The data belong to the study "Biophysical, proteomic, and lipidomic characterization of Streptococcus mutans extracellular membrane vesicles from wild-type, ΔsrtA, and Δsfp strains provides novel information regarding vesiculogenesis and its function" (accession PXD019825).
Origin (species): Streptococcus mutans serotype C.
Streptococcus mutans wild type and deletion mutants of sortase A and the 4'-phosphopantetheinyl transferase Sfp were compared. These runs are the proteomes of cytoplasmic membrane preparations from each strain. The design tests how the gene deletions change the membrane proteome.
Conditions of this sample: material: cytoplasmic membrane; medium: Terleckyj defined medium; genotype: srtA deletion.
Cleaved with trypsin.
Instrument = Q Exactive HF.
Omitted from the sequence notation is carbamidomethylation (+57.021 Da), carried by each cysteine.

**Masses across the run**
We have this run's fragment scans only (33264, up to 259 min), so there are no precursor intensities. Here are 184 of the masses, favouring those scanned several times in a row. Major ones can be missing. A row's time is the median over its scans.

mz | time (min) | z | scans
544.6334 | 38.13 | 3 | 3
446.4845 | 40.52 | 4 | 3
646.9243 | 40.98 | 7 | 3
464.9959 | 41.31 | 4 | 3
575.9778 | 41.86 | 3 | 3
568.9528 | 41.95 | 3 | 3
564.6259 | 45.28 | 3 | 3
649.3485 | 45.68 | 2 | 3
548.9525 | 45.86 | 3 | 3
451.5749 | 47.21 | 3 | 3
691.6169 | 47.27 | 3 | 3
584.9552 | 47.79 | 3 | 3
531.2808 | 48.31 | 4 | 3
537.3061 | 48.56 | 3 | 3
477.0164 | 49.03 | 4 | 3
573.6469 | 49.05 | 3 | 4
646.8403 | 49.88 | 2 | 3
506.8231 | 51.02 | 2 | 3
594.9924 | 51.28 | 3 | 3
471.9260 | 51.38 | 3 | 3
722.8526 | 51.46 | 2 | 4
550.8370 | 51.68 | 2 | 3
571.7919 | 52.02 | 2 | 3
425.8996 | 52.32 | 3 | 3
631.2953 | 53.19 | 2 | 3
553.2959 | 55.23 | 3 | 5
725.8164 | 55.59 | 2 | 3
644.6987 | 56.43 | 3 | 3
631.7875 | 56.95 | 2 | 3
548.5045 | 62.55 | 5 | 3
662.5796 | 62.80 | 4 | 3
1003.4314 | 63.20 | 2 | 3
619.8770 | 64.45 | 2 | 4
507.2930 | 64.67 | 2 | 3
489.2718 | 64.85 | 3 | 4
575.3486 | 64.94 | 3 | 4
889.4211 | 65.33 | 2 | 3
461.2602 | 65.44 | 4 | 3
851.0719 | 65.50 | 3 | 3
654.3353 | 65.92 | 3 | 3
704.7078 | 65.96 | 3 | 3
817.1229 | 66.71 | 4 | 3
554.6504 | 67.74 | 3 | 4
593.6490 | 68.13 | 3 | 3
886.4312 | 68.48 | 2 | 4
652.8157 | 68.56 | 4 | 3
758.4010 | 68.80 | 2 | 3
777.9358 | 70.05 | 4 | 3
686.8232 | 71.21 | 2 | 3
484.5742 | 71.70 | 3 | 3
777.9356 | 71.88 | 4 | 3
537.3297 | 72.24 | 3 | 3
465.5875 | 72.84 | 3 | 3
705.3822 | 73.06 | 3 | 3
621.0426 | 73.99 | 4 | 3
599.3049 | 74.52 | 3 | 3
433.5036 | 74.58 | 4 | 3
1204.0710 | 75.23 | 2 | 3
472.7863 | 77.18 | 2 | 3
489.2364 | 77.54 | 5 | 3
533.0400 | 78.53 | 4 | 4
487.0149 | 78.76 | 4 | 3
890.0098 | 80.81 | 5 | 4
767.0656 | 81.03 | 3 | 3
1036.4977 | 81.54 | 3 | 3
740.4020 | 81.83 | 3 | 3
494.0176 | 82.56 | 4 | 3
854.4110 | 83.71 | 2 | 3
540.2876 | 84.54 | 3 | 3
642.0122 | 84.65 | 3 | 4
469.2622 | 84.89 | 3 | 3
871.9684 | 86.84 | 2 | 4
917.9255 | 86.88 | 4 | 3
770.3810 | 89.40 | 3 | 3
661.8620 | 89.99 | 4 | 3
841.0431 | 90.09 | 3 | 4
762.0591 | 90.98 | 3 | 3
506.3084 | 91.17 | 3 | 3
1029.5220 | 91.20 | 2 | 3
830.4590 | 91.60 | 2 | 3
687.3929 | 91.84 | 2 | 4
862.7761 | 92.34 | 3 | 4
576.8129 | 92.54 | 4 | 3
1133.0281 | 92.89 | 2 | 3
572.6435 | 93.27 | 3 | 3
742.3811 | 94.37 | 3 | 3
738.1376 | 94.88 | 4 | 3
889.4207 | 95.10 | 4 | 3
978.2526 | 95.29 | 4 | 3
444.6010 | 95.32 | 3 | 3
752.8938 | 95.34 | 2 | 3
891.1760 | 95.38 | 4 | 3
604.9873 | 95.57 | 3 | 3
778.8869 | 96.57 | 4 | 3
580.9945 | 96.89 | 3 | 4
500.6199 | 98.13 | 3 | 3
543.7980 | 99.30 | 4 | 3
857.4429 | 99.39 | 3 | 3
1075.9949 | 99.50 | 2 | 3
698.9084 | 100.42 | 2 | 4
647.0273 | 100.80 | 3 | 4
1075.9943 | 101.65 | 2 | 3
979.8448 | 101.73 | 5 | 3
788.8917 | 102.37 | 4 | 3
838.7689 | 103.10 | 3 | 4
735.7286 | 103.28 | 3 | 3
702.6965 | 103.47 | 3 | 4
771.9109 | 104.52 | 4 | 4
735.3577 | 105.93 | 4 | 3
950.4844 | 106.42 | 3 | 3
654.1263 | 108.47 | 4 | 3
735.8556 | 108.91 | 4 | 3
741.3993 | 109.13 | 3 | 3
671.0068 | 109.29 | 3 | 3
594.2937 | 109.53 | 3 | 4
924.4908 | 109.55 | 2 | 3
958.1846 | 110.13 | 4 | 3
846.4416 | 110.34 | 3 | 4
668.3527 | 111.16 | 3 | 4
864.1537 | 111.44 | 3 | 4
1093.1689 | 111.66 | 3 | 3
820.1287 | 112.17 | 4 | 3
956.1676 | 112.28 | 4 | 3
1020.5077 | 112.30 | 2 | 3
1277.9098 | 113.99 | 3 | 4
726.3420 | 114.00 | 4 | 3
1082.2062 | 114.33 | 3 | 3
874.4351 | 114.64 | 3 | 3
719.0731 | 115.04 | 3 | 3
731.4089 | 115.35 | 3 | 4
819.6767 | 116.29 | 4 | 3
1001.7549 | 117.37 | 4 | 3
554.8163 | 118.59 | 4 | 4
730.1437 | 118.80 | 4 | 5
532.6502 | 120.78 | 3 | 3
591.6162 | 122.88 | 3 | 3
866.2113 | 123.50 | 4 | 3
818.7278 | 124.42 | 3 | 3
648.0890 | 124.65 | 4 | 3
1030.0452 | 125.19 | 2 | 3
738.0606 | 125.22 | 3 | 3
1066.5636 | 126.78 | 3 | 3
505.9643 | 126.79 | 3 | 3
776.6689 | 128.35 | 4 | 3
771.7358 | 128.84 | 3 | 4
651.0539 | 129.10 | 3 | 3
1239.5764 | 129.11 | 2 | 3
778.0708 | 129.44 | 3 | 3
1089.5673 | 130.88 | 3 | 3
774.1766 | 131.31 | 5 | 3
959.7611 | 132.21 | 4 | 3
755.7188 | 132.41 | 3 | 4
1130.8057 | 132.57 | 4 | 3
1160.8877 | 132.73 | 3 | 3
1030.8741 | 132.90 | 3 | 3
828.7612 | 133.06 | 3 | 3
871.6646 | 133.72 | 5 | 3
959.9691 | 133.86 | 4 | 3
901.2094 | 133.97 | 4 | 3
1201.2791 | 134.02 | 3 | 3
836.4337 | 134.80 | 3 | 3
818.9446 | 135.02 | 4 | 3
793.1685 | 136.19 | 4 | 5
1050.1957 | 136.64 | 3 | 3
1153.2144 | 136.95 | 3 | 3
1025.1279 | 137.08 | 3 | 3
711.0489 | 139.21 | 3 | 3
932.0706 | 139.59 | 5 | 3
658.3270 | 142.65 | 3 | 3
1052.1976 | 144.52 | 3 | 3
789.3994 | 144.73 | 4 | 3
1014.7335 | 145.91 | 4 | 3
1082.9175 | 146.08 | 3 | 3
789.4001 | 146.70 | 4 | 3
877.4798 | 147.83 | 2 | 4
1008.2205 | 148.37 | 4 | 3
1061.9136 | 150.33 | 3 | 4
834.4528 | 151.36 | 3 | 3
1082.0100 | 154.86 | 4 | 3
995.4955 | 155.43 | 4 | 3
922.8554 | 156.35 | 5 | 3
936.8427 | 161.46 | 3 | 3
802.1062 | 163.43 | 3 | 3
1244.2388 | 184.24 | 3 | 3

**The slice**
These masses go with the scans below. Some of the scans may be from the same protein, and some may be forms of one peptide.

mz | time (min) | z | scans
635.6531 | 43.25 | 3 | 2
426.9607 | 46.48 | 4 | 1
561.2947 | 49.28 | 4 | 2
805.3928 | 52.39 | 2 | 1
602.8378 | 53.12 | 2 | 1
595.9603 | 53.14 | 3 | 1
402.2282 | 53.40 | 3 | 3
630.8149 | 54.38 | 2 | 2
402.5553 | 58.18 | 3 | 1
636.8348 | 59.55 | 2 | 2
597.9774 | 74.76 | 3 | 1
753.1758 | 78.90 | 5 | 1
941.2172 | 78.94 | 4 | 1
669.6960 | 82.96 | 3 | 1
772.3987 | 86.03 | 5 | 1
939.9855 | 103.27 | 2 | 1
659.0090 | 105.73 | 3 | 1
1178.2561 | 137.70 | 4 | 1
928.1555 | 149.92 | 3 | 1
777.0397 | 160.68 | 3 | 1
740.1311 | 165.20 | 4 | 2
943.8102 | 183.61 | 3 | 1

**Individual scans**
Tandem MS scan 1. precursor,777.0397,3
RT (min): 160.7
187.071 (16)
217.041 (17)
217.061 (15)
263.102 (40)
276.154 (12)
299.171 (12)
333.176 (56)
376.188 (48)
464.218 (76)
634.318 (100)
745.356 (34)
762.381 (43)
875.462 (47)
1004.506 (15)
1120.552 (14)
Candidate: FDLLTGMVGEFDELQGIMGEK
Probability: 0.90
Other contenders: none in contention
Protein: Glycine--tRNA ligase beta subunit (glyS, Q8CWY5)
Assigned peaks: internal GE (187.071), b2 (263.102), y2 (276.154), internal LQG (299.171), y3 (333.176), b3 (376.188), y4 (464.218), y6 (634.318), y7-NH3 (745.356), y7 (762.381), y8 (875.462), y9 (1004.506)

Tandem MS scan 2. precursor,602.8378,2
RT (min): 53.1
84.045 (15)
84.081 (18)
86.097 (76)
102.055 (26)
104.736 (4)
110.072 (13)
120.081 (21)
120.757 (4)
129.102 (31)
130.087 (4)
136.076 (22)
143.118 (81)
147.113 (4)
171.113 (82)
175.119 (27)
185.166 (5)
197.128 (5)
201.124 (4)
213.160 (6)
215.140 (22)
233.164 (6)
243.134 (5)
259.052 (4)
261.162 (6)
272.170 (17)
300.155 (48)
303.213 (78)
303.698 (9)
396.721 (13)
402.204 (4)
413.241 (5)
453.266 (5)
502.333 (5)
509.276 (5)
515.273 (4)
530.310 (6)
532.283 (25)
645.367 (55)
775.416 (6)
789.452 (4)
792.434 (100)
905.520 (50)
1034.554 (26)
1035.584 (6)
Candidate: GLELFINDKR
Probability: 0.99
Other contenders: none in contention
Protein: TcaA 4th domain-containing protein (SMU_502, Q8DVI6)
Assigned peaks: imm. E-H2O (84.045), imm. K-NH3 (84.081), imm. L/I (86.097), imm. E (102.055), imm. F (120.081), a2 (143.118), b2 (171.113), y1 (175.119), internal LE-CO (215.140), internal LF-CO (233.164), internal LE (243.134), internal LF (261.162), b3 (300.155), y2 (303.213), y6++ (396.721), b4 (413.241), y7++ (453.266), y8-NH3++ (509.276), y4 (532.283), y5 (645.367), y6-NH3 (775.416), y6 (792.434), y7 (905.520), y8 (1034.554)

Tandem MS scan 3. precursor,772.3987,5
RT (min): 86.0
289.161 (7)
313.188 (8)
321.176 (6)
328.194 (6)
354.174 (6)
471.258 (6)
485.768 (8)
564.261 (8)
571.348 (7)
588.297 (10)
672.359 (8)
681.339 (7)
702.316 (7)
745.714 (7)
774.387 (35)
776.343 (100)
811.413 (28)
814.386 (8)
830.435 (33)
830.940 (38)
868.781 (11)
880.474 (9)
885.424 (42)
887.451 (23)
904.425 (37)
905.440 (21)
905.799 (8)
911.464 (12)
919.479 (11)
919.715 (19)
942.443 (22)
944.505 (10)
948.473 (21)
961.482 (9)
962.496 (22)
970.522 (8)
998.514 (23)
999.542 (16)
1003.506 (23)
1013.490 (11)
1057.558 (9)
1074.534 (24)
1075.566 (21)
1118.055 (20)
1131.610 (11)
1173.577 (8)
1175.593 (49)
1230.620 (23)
Candidate: IAGVDKADDLQETSSDIKQAILGNSITAVKPDNESSK
Probability: 0.90
Other contenders: none in contention
Protein: TcaA 4th domain-containing protein (SMU_502, Q8DVI6)
Assigned peaks: internal QAI (313.188), y3 (321.176), b7++ (328.194), y5 (564.261), y11++ (588.297), y7 (776.343), b16-H2O++ (814.386), y16++ (830.435), y16++ iso1 (830.940), b9 (885.424), y8 (904.425), y26+++ (911.464), a10 (970.522), b10 (998.514), y9 (1003.506), y10 (1074.534), y11 (1175.593)

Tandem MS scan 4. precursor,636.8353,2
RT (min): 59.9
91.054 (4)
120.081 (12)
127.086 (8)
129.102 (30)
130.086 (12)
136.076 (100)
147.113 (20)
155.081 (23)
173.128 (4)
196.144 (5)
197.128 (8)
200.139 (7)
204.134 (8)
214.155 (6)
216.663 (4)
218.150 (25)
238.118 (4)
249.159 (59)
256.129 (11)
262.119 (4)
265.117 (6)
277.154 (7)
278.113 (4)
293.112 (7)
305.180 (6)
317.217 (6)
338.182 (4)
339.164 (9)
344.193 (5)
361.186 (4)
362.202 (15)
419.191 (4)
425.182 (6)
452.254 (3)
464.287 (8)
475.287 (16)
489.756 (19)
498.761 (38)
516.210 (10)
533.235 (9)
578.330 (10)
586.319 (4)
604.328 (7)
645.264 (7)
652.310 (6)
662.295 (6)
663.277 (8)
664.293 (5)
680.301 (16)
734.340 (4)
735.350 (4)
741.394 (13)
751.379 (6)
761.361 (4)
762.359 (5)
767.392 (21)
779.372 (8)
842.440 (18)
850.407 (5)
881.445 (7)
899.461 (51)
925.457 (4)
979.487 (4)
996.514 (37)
Candidate: LYPGTYNFVAK
Probability: 0.99
Other contenders: none in contention
Protein: TcaA 4th domain-containing protein (SMU_502, Q8DVI6)
Assigned peaks: imm. F (120.081), internal PG-CO (127.086), y1-H2O (129.102), y1-NH3 (130.086), imm. Y (136.076), y1 (147.113), internal PG (155.081), y2-H2O (200.139), y2 (218.150), internal PGT-H2O (238.118), a2 (249.159), internal PGT (256.129), internal NF (262.119), internal TY (265.117), b2 (277.154), internal YN (278.113), y3 (317.217), internal NFV (361.186), internal YPGT (419.191), internal YNF (425.182), y4 (464.287), y9-H2O++ (489.756), y9++ (498.761), internal PGTYN (533.235), y5 (578.330), internal PGTYNF (680.301), y6 (741.394), y7 (842.440), y8-H2O (881.445), y8 (899.461), y9-NH3 (979.487), y9 (996.514)

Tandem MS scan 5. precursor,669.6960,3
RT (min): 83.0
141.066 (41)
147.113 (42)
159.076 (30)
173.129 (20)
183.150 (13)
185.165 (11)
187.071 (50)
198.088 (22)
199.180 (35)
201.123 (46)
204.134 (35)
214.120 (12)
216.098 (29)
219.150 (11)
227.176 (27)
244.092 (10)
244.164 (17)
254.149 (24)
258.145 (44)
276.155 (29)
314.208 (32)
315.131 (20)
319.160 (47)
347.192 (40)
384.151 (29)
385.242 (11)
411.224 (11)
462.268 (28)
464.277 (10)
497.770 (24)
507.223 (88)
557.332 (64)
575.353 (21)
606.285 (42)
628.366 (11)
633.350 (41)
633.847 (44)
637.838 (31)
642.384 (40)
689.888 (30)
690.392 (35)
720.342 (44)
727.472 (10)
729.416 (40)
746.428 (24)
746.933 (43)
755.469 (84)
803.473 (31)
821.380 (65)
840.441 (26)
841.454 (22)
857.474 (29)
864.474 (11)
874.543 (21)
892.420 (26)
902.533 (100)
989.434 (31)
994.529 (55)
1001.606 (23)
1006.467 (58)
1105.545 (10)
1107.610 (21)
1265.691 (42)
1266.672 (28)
Candidate: KVLVSDLFVNATNVGMDGK
Probability: 0.90
Other contenders: none in contention
Protein: Shikimate dehydrogenase (NADP(+)) (aroE, Q8DUW3)
Assigned peaks: y1 (147.113), y2 (204.134), y3 (319.160), y5 (507.223), y6 (606.285), b6 (642.384), y7 (720.342), a7 (727.472), b7 (755.469), y8 (821.380), a8 (874.543), y9 (892.420), b8 (902.533), y10-NH3 (989.434), b9 (1001.606), y10 (1006.467), y11 (1105.545)

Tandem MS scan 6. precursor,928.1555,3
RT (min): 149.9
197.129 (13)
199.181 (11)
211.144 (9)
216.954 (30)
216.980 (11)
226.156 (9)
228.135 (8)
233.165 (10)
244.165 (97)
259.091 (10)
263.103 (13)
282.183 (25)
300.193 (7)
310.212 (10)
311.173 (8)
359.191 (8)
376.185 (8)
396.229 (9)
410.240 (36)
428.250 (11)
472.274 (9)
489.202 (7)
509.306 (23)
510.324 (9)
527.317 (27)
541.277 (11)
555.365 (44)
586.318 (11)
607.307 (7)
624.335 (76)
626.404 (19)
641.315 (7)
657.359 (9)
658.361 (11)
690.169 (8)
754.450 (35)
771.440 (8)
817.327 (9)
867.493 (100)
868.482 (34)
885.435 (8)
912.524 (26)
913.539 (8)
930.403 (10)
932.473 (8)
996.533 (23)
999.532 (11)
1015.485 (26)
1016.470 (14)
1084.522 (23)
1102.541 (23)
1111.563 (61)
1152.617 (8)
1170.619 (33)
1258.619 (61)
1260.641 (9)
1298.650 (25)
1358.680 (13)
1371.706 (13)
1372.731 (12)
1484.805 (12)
Candidate: VSLAGVMIDESPVLLFDEPLANLDPK
Probability: 0.99
Other contenders: none in contention
Protein: Putative ABC transporter ATP-binding protein SMU_1934c (sdcBA, Q93D97)
Assigned peaks: internal PV (197.129), internal PL (211.144), y2-H2O (226.156), internal NL (228.135), y2 (244.165), internal FD (263.103), b3-H2O (282.183), b3 (300.193), internal PVL (310.212), y3 (359.191), internal LFD (376.185), b5-H2O (410.240), b5 (428.250), y4 (472.274), internal MIDE (489.202), b6-H2O (509.306), b6 (527.317), y5 (586.318), internal PLANLD (624.335), y6 (657.359), b7 (658.361), b8 (771.440), y8 (867.493), y9 (996.533), b11-H2O (1084.522), b11 (1102.541), y10 (1111.563), y11 (1258.619), b13 (1298.650), y12 (1371.706), y13 (1484.805)
Likely co-fragmented peptide: AAEESEEALTEALTGADMVFITAGMGGGSGTGAAPVIAR/4 at m/z 927.94, with y8 (754.450), y10 (912.524), b9 (930.403), y14 (1170.619), y16 (1358.680)

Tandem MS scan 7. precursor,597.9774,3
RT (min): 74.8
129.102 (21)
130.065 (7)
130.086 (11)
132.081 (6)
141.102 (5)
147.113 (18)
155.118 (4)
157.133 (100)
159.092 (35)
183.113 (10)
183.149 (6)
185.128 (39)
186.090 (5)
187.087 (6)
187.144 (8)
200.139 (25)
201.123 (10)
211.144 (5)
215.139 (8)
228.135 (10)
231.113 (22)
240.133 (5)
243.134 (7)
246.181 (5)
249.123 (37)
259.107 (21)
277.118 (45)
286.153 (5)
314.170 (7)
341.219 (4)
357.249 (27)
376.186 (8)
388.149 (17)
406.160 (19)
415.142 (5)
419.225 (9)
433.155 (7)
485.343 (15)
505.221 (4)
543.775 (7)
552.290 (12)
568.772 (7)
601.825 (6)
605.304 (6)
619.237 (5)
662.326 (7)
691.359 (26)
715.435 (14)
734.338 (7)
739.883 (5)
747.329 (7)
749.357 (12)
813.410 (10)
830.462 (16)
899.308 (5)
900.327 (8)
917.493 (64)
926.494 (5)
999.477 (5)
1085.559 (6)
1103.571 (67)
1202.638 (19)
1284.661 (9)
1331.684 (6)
Candidate: ALEFEVWSDTEKPIK
Probability: 0.99
Other contenders: none in contention
Protein: TcaA 4th domain-containing protein (SMU_502, Q8DVI6)
Assigned peaks: y1-H2O (129.102), y1-NH3 (130.086), y1 (147.113), a2 (157.133), imm. W (159.092), internal PI-CO (183.149), b2 (185.128), internal PI (211.144), internal LE-CO (215.139), internal LE (243.134), internal EF-CO (249.123), internal EF-H2O (259.107), internal EF (277.118), internal VW (286.153), b3 (314.170), y3 (357.249), internal FEV (376.186), internal EFE-H2O (388.149), internal EFE (406.160), internal SDTE (433.155), y4 (485.343), y9-NH3++ (543.775), y9++ (552.290), y10++ (601.825), y6 (715.435), y12++ (739.883), y7 (830.462), y8 (917.493), y9-H2O (1085.559), y9 (1103.571), y10 (1202.638), y11 (1331.684)

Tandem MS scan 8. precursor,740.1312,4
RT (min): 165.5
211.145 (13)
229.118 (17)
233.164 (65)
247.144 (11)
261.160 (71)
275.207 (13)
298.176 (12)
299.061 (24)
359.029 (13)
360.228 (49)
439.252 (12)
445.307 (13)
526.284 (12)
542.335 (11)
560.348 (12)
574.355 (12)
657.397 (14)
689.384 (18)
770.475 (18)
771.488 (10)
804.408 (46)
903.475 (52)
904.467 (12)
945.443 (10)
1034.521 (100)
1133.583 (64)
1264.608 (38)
Candidate: LFVLSPIIDAFFDNTMVMVDDEAVKK
Probability: 0.99
Other contenders: none in contention
Protein: Glycine--tRNA ligase beta subunit (glyS, Q8CWY5)
Assigned peaks: internal PI (211.145), internal ID (229.118), a2 (233.164), internal FV (247.144), b2 (261.160), y2 (275.207), internal LSP (298.176), b3 (360.228), internal PIID (439.252), y4 (445.307), b5-H2O (542.335), b5 (560.348), y5 (574.355), b6 (657.397), y6 (689.384), b7 (770.475), y7 (804.408), y8 (903.475), y9 (1034.521), y10 (1133.583), y11 (1264.608)

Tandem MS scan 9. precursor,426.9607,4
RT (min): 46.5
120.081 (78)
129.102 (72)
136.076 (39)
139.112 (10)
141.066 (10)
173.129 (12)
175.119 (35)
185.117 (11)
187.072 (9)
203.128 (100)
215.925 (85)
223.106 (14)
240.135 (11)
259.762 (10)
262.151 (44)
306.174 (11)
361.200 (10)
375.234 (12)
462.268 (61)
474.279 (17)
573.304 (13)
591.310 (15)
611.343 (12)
Candidate: ADEDHFKASIESLSR
Probability: 0.90
Other contenders: none in contention
Protein: Glycine--tRNA ligase beta subunit (glyS, Q8CWY5)
Assigned peaks: imm. F (120.081), y1 (175.119), b2 (187.072), y2 (262.151), y3 (375.234), y4 (462.268), y5-H2O (573.304), y5 (591.310)

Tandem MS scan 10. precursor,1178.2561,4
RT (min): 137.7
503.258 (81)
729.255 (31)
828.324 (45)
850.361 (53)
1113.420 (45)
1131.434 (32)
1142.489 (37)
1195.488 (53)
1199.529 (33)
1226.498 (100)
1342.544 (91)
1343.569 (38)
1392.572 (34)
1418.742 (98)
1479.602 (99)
Candidate: SNHNEM[+15.9949]VDTSIFENEYEQELFDAVEELHFTEDMTDNVDR as its M+2 isotope
Probability: 0.55
Other contenders: none in contention
Protein: Glycine--tRNA ligase beta subunit (glyS, Q8CWY5), if the peptide is right
Assigned peaks: y4 (503.258), b6 (729.255), b7 (828.324), y7 (850.361), b10-H2O (1113.420), b10 (1131.434), y10 (1195.488), b11-H2O (1226.498), y11 (1342.544), y12 (1479.602)

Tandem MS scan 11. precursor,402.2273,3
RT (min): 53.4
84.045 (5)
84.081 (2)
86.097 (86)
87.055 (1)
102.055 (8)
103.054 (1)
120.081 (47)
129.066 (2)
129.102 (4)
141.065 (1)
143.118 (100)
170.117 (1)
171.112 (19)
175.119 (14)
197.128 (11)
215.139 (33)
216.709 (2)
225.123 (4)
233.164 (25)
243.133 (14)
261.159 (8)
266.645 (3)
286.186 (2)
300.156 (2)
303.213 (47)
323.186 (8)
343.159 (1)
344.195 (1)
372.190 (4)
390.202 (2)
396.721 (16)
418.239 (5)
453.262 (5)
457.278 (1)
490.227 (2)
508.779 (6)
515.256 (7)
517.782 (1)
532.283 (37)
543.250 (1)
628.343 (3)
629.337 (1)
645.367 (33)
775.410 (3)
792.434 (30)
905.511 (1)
The same neutral mass as scan 2, at another charge and at about the same time. Shared peaks include scan 2's y1, y2, y4, y5, y6, y6++, y7 and y7++.
Candidate: GLELFINDKR
Probability: 0.99
Other contenders: none in contention
Protein: TcaA 4th domain-containing protein (SMU_502, Q8DVI6)
Assigned peaks: imm. E-H2O (84.045), imm. K-NH3 (84.081), imm. L/I (86.097), imm. N (87.055), imm. E (102.055), imm. F (120.081), a2 (143.118), b2 (171.112), y1 (175.119), internal LE-CO (215.139), internal LE-H2O (225.123), internal LF-CO (233.164), internal LE (243.133), internal LF (261.159), y4++ (266.645), y2-NH3 (286.186), b3 (300.156), y2 (303.213), y5++ (323.186), internal IND (343.159), internal ELF-H2O (372.190), internal ELF (390.202), y6++ (396.721), y3 (418.239), y7++ (453.262), internal FIND (490.227), y8-H2O++ (508.779), y4-NH3 (515.256), y8++ (517.782), y4 (532.283), y5-NH3 (628.343), y5 (645.367), y6-NH3 (775.410), y6 (792.434), y7 (905.511)

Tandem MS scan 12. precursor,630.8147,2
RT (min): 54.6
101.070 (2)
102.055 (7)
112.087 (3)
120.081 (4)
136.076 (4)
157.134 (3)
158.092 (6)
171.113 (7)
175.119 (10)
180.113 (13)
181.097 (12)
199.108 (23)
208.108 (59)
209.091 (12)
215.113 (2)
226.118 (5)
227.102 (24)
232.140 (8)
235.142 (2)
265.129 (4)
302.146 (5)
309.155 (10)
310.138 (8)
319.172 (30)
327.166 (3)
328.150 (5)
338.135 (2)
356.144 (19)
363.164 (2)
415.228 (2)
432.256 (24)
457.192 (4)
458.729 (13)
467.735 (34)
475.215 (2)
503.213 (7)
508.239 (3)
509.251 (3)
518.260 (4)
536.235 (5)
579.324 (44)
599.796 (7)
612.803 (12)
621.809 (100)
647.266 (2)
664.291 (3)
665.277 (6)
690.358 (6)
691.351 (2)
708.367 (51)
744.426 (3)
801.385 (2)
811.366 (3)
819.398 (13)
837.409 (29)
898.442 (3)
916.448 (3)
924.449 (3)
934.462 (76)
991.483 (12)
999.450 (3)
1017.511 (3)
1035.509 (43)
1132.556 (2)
Candidate: QPTPEEFISGR
Probability: 0.99
Other contenders: none in contention
Protein: TcaA 4th domain-containing protein (SMU_502, Q8DVI6)
Assigned peaks: a1 (101.070), imm. E (102.055), imm. R-NH3 (112.087), imm. F (120.081), y1-NH3 (158.092), internal PT-CO (171.113), y1 (175.119), internal PT-H2O (181.097), internal PT (199.108), b2-H2O (208.108), b2-NH3 (209.091), y2-NH3 (215.113), b2 (226.118), internal PE (227.102), y2 (232.140), y3-NH3 (302.146), b3-H2O (309.155), b3-NH3 (310.138), y3 (319.172), b3 (327.166), internal TPE (328.150), internal PEE-H2O (338.135), internal PEE (356.144), y4-NH3 (415.228), y4 (432.256), internal TPEE (457.192), y8-H2O++ (458.729), y8++ (467.735), internal PEEF (503.213), y9-H2O++ (509.251), y9++ (518.260), b5-NH3 (536.235), y5 (579.324), parent-H2O++ (621.809), b6-H2O (664.291), b6-NH3 (665.277), y6-H2O (690.358), y6 (708.367), b7-H2O (811.366), y7-H2O (819.398), y7 (837.409), y8-H2O (916.448), b8-H2O (924.449), y8 (934.462), y9 (1035.509), y10 (1132.556)

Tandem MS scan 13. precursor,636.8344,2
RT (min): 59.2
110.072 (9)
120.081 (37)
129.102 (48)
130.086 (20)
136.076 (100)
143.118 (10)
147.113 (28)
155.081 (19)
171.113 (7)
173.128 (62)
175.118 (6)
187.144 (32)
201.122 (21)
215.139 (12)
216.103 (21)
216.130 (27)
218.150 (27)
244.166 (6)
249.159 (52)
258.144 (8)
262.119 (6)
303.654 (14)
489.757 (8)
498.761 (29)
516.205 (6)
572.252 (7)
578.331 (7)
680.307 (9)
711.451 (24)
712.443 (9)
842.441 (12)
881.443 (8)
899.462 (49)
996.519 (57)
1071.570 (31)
Same precursor as scan 4. The peaks in common include that scan's y1, y2, y5, y7, y8, y9 and y9++.
Candidate: LYPGTYNFVAK
Probability: 0.99
Other contenders: none in contention
Protein: TcaA 4th domain-containing protein (SMU_502, Q8DVI6)
Assigned peaks: imm. F (120.081), y1-H2O (129.102), y1-NH3 (130.086), imm. Y (136.076), internal VA-CO (143.118), y1 (147.113), internal PG (155.081), internal VA (171.113), y2-NH3 (201.122), y2 (218.150), a2 (249.159), internal NF (262.119), y9-H2O++ (489.757), y9++ (498.761), y5 (578.331), internal PGTYNF (680.307), y7 (842.441), y8 (899.462), y9 (996.519)

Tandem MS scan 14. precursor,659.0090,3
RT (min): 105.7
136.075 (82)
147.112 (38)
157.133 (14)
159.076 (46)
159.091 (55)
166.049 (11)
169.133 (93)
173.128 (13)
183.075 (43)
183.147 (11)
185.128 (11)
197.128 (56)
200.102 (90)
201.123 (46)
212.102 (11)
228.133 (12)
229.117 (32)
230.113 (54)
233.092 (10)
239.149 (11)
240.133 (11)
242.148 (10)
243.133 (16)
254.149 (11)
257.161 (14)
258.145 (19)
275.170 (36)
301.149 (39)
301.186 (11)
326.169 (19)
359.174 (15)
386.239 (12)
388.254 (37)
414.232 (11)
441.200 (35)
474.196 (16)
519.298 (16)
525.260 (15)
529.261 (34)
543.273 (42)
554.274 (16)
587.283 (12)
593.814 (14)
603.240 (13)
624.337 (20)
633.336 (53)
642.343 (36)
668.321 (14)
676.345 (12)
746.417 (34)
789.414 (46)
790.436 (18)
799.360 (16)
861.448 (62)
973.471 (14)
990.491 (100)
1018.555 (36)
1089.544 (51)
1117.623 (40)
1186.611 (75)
Candidate: TGAAIEVFPVEDLNMIQK
Probability: 0.99
Other contenders: none in contention
Protein: Shikimate dehydrogenase (NADP(+)) (aroE, Q8DUW3)
Assigned peaks: y1 (147.112), internal AI-CO (157.133), b2 (159.076), internal PV-CO (169.133), internal AI (185.128), internal PV (197.128), internal GAA (200.102), internal EV-CO (201.123), b3-H2O (212.102), internal LN (228.133), internal EV (229.117), b3 (230.113), internal IQ (242.148), internal IE (243.133), y2-H2O (257.161), y2-NH3 (258.145), y2 (275.170), b4 (301.149), internal PVE (326.169), internal LNM (359.174), a5 (386.239), y3 (388.254), b5 (414.232), internal PVED (441.200), internal DLNM (474.196), y4 (519.298), b6-H2O (525.260), b6 (543.273), y10++ (593.814), b7-H2O (624.337), y5 (633.336), b7 (642.343), internal PVEDLN (668.321), y6 (746.417), b8 (789.414), y7 (861.448), y8-NH3 (973.471), y8 (990.491), y9 (1089.544), y10 (1186.611)

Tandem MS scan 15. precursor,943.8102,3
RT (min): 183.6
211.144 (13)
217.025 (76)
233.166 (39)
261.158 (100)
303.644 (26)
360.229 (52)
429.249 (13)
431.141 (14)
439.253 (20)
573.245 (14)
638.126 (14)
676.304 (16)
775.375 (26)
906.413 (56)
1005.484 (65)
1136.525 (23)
Compared with scan 8, the neutral mass is about 128.09 Da lighter. Recurring here: that scan's b2 and b3. Shifted by that mass: scan 8's y8 to 775.375 (y7 here), y10 to 1005.484 (y9 here), y11 to 1136.525 (y10 here).
Candidate: LFVLSPIIDAFFDNTMVMVDDEAVK
Probability: 0.90
Other contenders: none in contention
Protein: Glycine--tRNA ligase beta subunit (glyS, Q8CWY5)
Assigned peaks: internal PI (211.144), a2 (233.166), b2 (261.158), b3 (360.229), internal PIID (439.253), y6 (676.304), y7 (775.375), y8 (906.413), y9 (1005.484), y10 (1136.525)

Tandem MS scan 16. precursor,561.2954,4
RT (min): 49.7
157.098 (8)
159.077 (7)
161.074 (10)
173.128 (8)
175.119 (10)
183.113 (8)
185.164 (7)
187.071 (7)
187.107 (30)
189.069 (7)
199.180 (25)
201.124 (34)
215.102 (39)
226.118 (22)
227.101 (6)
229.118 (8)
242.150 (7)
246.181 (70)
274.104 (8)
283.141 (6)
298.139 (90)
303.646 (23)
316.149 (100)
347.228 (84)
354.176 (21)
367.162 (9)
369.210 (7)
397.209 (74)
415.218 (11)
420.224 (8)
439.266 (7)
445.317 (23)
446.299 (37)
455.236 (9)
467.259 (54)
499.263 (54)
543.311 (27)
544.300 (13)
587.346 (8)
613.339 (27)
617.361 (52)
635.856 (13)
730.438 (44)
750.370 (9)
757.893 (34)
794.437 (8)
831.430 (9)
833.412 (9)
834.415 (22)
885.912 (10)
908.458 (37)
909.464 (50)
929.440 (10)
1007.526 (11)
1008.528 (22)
Candidate: IIDASDIDEAEDRVIAGPSKK
Probability: 0.20
Other contenders: VEVSSEEKLTN[+0.9840]HSTINLNVK (0.15); VEVSSEEKLTNHSTINLN[+0.9840]VK (0.10)
Protein: ATP-dependent zinc metalloprotease FtsH (ftsH, Q8DWM7), if the peptide is right
Assigned peaks, taking the likeliest candidate: a2 (199.180), y13+++ (467.259), y6 (587.346), y12++ (635.856), y14++ (757.893)

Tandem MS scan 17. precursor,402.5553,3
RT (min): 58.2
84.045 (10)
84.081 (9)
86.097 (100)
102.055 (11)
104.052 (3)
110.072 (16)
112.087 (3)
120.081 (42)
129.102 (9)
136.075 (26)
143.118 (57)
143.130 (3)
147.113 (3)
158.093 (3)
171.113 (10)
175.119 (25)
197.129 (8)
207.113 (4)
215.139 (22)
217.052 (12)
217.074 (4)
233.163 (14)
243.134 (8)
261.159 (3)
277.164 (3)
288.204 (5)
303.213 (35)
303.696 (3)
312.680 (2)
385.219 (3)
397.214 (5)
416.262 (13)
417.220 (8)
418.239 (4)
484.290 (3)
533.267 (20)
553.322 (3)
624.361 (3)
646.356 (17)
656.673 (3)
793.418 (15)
Relative to scan 2, the neutral mass is about 0.98 Da heavier. The peaks in common include scan 2's b2, y1 and y2. Shifted by that mass, divided by the ion's charge: that scan's y4 to 533.267, y5 to 646.356, y6 to 793.418, y6++ to 397.214.
Candidate: GLELFIN[+0.9840]DKR
Probability: 0.99
Other contenders: none in contention
Protein: TcaA 4th domain-containing protein (SMU_502, Q8DVI6)
Assigned peaks: imm. E-H2O (84.045), imm. K-NH3 (84.081), imm. L/I (86.097), imm. E (102.055), imm. R-NH3 (112.087), imm. F (120.081), a2 (143.118), y1-NH3 (158.093), b2 (171.113), y1 (175.119), internal LE-CO (215.139), internal LF-CO (233.163), internal LE (243.134), internal LF (261.159), y2 (303.213), y6++ (397.214), y3 (418.239), y4 (533.267), y5 (646.356), y6 (793.418)

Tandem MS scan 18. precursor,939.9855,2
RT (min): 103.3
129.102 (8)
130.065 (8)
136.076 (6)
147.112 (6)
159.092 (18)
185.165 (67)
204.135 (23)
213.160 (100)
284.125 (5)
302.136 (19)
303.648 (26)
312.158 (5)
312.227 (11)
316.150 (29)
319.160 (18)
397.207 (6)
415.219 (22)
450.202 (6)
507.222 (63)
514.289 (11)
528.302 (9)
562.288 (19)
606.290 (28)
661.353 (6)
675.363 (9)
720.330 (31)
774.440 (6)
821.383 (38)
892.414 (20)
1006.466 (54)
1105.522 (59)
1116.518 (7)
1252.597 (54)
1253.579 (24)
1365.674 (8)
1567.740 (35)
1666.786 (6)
Compared with scan 5, this peptide measures about 128.11 Da lighter. The peaks in common include that scan's y3, y5, y6, y7, y8, y9, y10 and y11. Moved by the same mass: that scan's b8 to 774.440 (b7 here).
Candidate: VLVSDLFVNATNVGMDGK
Probability: 0.99
Other contenders: none in contention
Protein: Shikimate dehydrogenase (NADP(+)) (aroE, Q8DUW3)
Assigned peaks: y1-H2O (129.102), y1 (147.112), a2 (185.165), y2 (204.135), b2 (213.160), y3-NH3 (302.136), b3 (312.227), internal SDL (316.150), y3 (319.160), internal LVSD (415.219), y4 (450.202), y5 (507.222), b5 (514.289), y6 (606.290), y7 (720.330), b7 (774.440), y8 (821.383), y9 (892.414), y10 (1006.466), y11 (1105.522), y12 (1252.597), y13 (1365.674), y15 (1567.740), y16 (1666.786)

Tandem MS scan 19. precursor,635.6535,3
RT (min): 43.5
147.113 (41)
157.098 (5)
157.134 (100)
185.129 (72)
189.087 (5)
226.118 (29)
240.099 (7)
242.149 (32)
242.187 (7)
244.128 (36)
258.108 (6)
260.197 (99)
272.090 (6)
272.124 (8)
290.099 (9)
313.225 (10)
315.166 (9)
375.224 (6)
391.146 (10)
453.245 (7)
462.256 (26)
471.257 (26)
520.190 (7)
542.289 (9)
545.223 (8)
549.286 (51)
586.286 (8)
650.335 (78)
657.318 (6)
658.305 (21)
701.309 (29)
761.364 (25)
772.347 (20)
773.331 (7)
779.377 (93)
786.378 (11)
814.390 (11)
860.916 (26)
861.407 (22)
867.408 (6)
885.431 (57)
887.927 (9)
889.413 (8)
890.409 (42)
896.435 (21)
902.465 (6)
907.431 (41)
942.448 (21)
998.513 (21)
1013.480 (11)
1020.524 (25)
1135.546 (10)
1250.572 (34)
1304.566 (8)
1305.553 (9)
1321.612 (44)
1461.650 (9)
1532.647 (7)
Candidate: IAGVDKADDLQETSSDIK
Probability: 0.99
Other contenders: none in contention
Protein: TcaA 4th domain-containing protein (SMU_502, Q8DVI6)
Assigned peaks: y1 (147.113), internal GV (157.098), a2 (157.134), b2 (185.129), internal TS (189.087), internal QE-H2O (240.099), b3 (242.149), y2-H2O (242.187), internal DK (244.128), internal QE (258.108), y2 (260.197), internal SSD-H2O (272.090), internal GVD (272.124), internal SSD (290.099), internal DKA (315.166), y3 (375.224), internal TSSD (391.146), y4 (462.256), y5 (549.286), y6 (650.335), y7-H2O (761.364), y7 (779.377), y16++ (860.916), b9 (885.431), y17-NH3++ (887.927), y8-NH3 (890.409), y17++ (896.435), y8 (907.431), b10 (998.513), y9 (1020.524), y10 (1135.546), y11 (1250.572), y12 (1321.612)

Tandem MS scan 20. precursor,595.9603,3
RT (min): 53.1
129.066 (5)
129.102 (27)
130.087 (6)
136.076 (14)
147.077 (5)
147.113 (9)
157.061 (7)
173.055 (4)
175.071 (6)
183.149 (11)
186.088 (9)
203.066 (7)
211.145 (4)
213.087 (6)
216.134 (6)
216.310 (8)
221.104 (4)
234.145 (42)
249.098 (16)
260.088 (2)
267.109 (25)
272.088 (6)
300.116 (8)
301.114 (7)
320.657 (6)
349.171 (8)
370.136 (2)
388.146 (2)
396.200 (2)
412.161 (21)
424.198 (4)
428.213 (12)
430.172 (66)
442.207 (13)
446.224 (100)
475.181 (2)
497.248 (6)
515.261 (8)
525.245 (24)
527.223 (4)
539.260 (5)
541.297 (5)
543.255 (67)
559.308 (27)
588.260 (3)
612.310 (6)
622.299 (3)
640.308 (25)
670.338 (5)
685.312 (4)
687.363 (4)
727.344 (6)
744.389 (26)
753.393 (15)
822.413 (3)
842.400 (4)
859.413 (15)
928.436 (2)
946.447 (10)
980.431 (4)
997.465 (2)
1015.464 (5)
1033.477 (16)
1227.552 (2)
Candidate: EHYLPISSDGQLPDSK
Probability: 0.99
Other contenders: none in contention
Protein: Glycine--tRNA ligase beta subunit (glyS, Q8CWY5)
Assigned peaks: y1-H2O (129.102), y1-NH3 (130.087), imm. Y (136.076), internal SS-CO (147.077), y1 (147.113), internal SS-H2O (157.061), internal DG (173.055), internal SS (175.071), internal LP-CO (183.149), internal GQ (186.088), internal SD (203.066), internal LP (211.145), internal PD (213.087), y2-H2O (216.134), y2 (234.145), b2-H2O (249.098), internal SDG (260.088), b2 (267.109), internal PDS (300.116), internal DGQ (301.114), b5++ (320.657), y3 (349.171), internal SDGQ (388.146), b3-H2O (412.161), y4-H2O (428.213), b3 (430.172), y4 (446.224), a4 (515.261), b4-H2O (525.245), y5-H2O (541.297), b4 (543.255), y5 (559.308), a5 (612.310), b5-H2O (622.299), b5 (640.308), y6-NH3 (670.338), y6 (687.363), y7 (744.389), b6 (753.393), b7-H2O (822.413), y8 (859.413), y9-H2O (928.436), y9 (946.447), y10-H2O (1015.464), y10 (1033.477), b11 (1227.552)

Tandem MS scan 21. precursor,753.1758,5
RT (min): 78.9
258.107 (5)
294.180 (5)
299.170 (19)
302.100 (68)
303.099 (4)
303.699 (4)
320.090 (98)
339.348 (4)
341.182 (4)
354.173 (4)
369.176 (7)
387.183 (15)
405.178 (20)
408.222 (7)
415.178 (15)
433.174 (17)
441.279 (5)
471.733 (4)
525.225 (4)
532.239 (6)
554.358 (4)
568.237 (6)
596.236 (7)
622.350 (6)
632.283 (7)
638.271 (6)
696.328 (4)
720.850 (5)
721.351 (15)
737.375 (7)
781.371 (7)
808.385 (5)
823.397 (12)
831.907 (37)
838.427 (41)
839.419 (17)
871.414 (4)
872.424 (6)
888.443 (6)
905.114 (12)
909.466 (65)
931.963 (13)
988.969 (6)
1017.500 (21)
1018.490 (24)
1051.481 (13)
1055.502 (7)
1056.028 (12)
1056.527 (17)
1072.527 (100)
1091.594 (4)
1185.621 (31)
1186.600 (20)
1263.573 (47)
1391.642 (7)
Candidate: ADDLQETSSDIKQAILGNSITAVKPDNESSKEETK
Probability: 0.90
Other contenders: none in contention
Protein: TcaA 4th domain-containing protein (SMU_502, Q8DVI6)
Assigned peaks: b3 (302.100), internal KPD (341.182), a4 (387.183), b4 (415.178), internal IKQA (441.279), b5-H2O (525.225), y11++ (632.283), y12++ (696.328), y14++ (781.371), b15++ (808.385), y15-NH3++ (823.397), y15++ (831.907), y16++ (888.443), y17++ (931.963), y18++ (988.969), y19++ (1017.500), y9 (1051.481), y11 (1263.573), y12 (1391.642)

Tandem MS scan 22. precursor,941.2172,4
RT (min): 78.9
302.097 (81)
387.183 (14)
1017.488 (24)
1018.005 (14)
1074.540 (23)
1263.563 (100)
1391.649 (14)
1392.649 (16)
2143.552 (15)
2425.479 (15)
Same neutral mass as scan 21, at another charge and at about the same time. The peaks in common include scan 21's b3, y11, y12 and y19++.
Candidate: ADDLQETSSDIKQAILGNSITAVKPDNESSKEETK
Probability: 0.60
Other contenders: none in contention
Protein: TcaA 4th domain-containing protein (SMU_502, Q8DVI6), if the peptide is right
Assigned peaks: b3 (302.097), y19++ (1017.488), y11 (1263.563), y12 (1391.649), y12 iso1 (1392.649)

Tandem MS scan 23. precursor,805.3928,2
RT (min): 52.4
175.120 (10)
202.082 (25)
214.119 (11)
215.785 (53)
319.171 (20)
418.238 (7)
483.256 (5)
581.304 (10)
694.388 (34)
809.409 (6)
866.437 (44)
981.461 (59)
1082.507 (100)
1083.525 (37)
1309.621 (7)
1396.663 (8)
Candidate: VNSNLTDGDLYVGSR
Probability: 0.99
Other contenders: none in contention
Protein: TcaA 4th domain-containing protein (SMU_502, Q8DVI6)
Assigned peaks: y1 (175.120), internal NS (202.082), b2 (214.119), y3 (319.171), y4 (418.238), y5 (581.304), y6 (694.388), y7 (809.409), y8 (866.437), y9 (981.461), y10 (1082.507), y12 (1309.621), y13 (1396.663)

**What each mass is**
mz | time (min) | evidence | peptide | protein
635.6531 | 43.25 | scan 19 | IAGVDKADDLQETSSDIK | TcaA 4th domain-containing protein (Q8DVI6)
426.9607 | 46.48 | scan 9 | ADEDHFKASIESLSR | glyS
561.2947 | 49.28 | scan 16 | IIDASDIDEAEDRVIAGPSKK (only a guess) | ftsH, if the peptide is right
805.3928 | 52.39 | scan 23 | VNSNLTDGDLYVGSR | TcaA 4th domain-containing protein (Q8DVI6)
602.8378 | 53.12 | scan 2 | GLELFINDKR | TcaA 4th domain-containing protein (Q8DVI6)
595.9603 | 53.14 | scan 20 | EHYLPISSDGQLPDSK | glyS
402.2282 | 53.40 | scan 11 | GLELFINDKR | TcaA 4th domain-containing protein (Q8DVI6)
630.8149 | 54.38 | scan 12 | QPTPEEFISGR | TcaA 4th domain-containing protein (Q8DVI6)
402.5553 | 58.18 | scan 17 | GLELFIN[+0.9840]DKR | TcaA 4th domain-containing protein (Q8DVI6)
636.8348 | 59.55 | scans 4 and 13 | LYPGTYNFVAK | TcaA 4th domain-containing protein (Q8DVI6)
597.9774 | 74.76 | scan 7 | ALEFEVWSDTEKPIK | TcaA 4th domain-containing protein (Q8DVI6)
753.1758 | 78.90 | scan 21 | ADDLQETSSDIKQAILGNSITAVKPDNESSKEETK | TcaA 4th domain-containing protein (Q8DVI6)
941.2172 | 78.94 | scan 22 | ADDLQETSSDIKQAILGNSITAVKPDNESSKEETK (uncertain) | TcaA 4th domain-containing protein (Q8DVI6), if the peptide is right
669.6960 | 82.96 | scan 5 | KVLVSDLFVNATNVGMDGK | aroE
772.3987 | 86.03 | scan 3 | IAGVDKADDLQETSSDIKQAILGNSITAVKPDNESSK | TcaA 4th domain-containing protein (Q8DVI6)
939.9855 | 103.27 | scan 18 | VLVSDLFVNATNVGMDGK | aroE
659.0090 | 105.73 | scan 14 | TGAAIEVFPVEDLNMIQK | aroE
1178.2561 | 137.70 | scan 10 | SNHNEM[+15.9949]VDTSIFENEYEQELFDAVEELHFTEDMTDNVDR as its M+2 isotope (uncertain) | glyS, if the peptide is right
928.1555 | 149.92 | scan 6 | VSLAGVMIDESPVLLFDEPLANLDPK | sdcBA
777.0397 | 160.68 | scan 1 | FDLLTGMVGEFDELQGIMGEK | glyS
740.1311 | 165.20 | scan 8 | LFVLSPIIDAFFDNTMVMVDDEAVKK | glyS
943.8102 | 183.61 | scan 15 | LFVLSPIIDAFFDNTMVMVDDEAVK | glyS

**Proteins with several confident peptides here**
- Scans 1, 8, 9, 15 and 20: 5 peptides of Glycine--tRNA ligase beta subunit (glyS, Q8CWY5). These scans cover residues 394-414, 431-446, 568-582 and 629-654 of its 679 residues. Scan 10 may belong here too.
- Scans 2, 3, 4, 7, 11, 12, 13, 17, 19, 21 and 23: 8 peptides of TcaA 4th domain-containing protein (SMU_502, Q8DVI6). These scans cover residues 40-80, 109-119, 197-211, 268-277, 293-303 and 336-350 of its 566 residues. Scan 22 may belong here too.
- Scans 5, 14 and 18: 3 peptides of Shikimate dehydrogenase (NADP(+)) (aroE, Q8DUW3). These scans cover residues 175-211 of its 289 residues.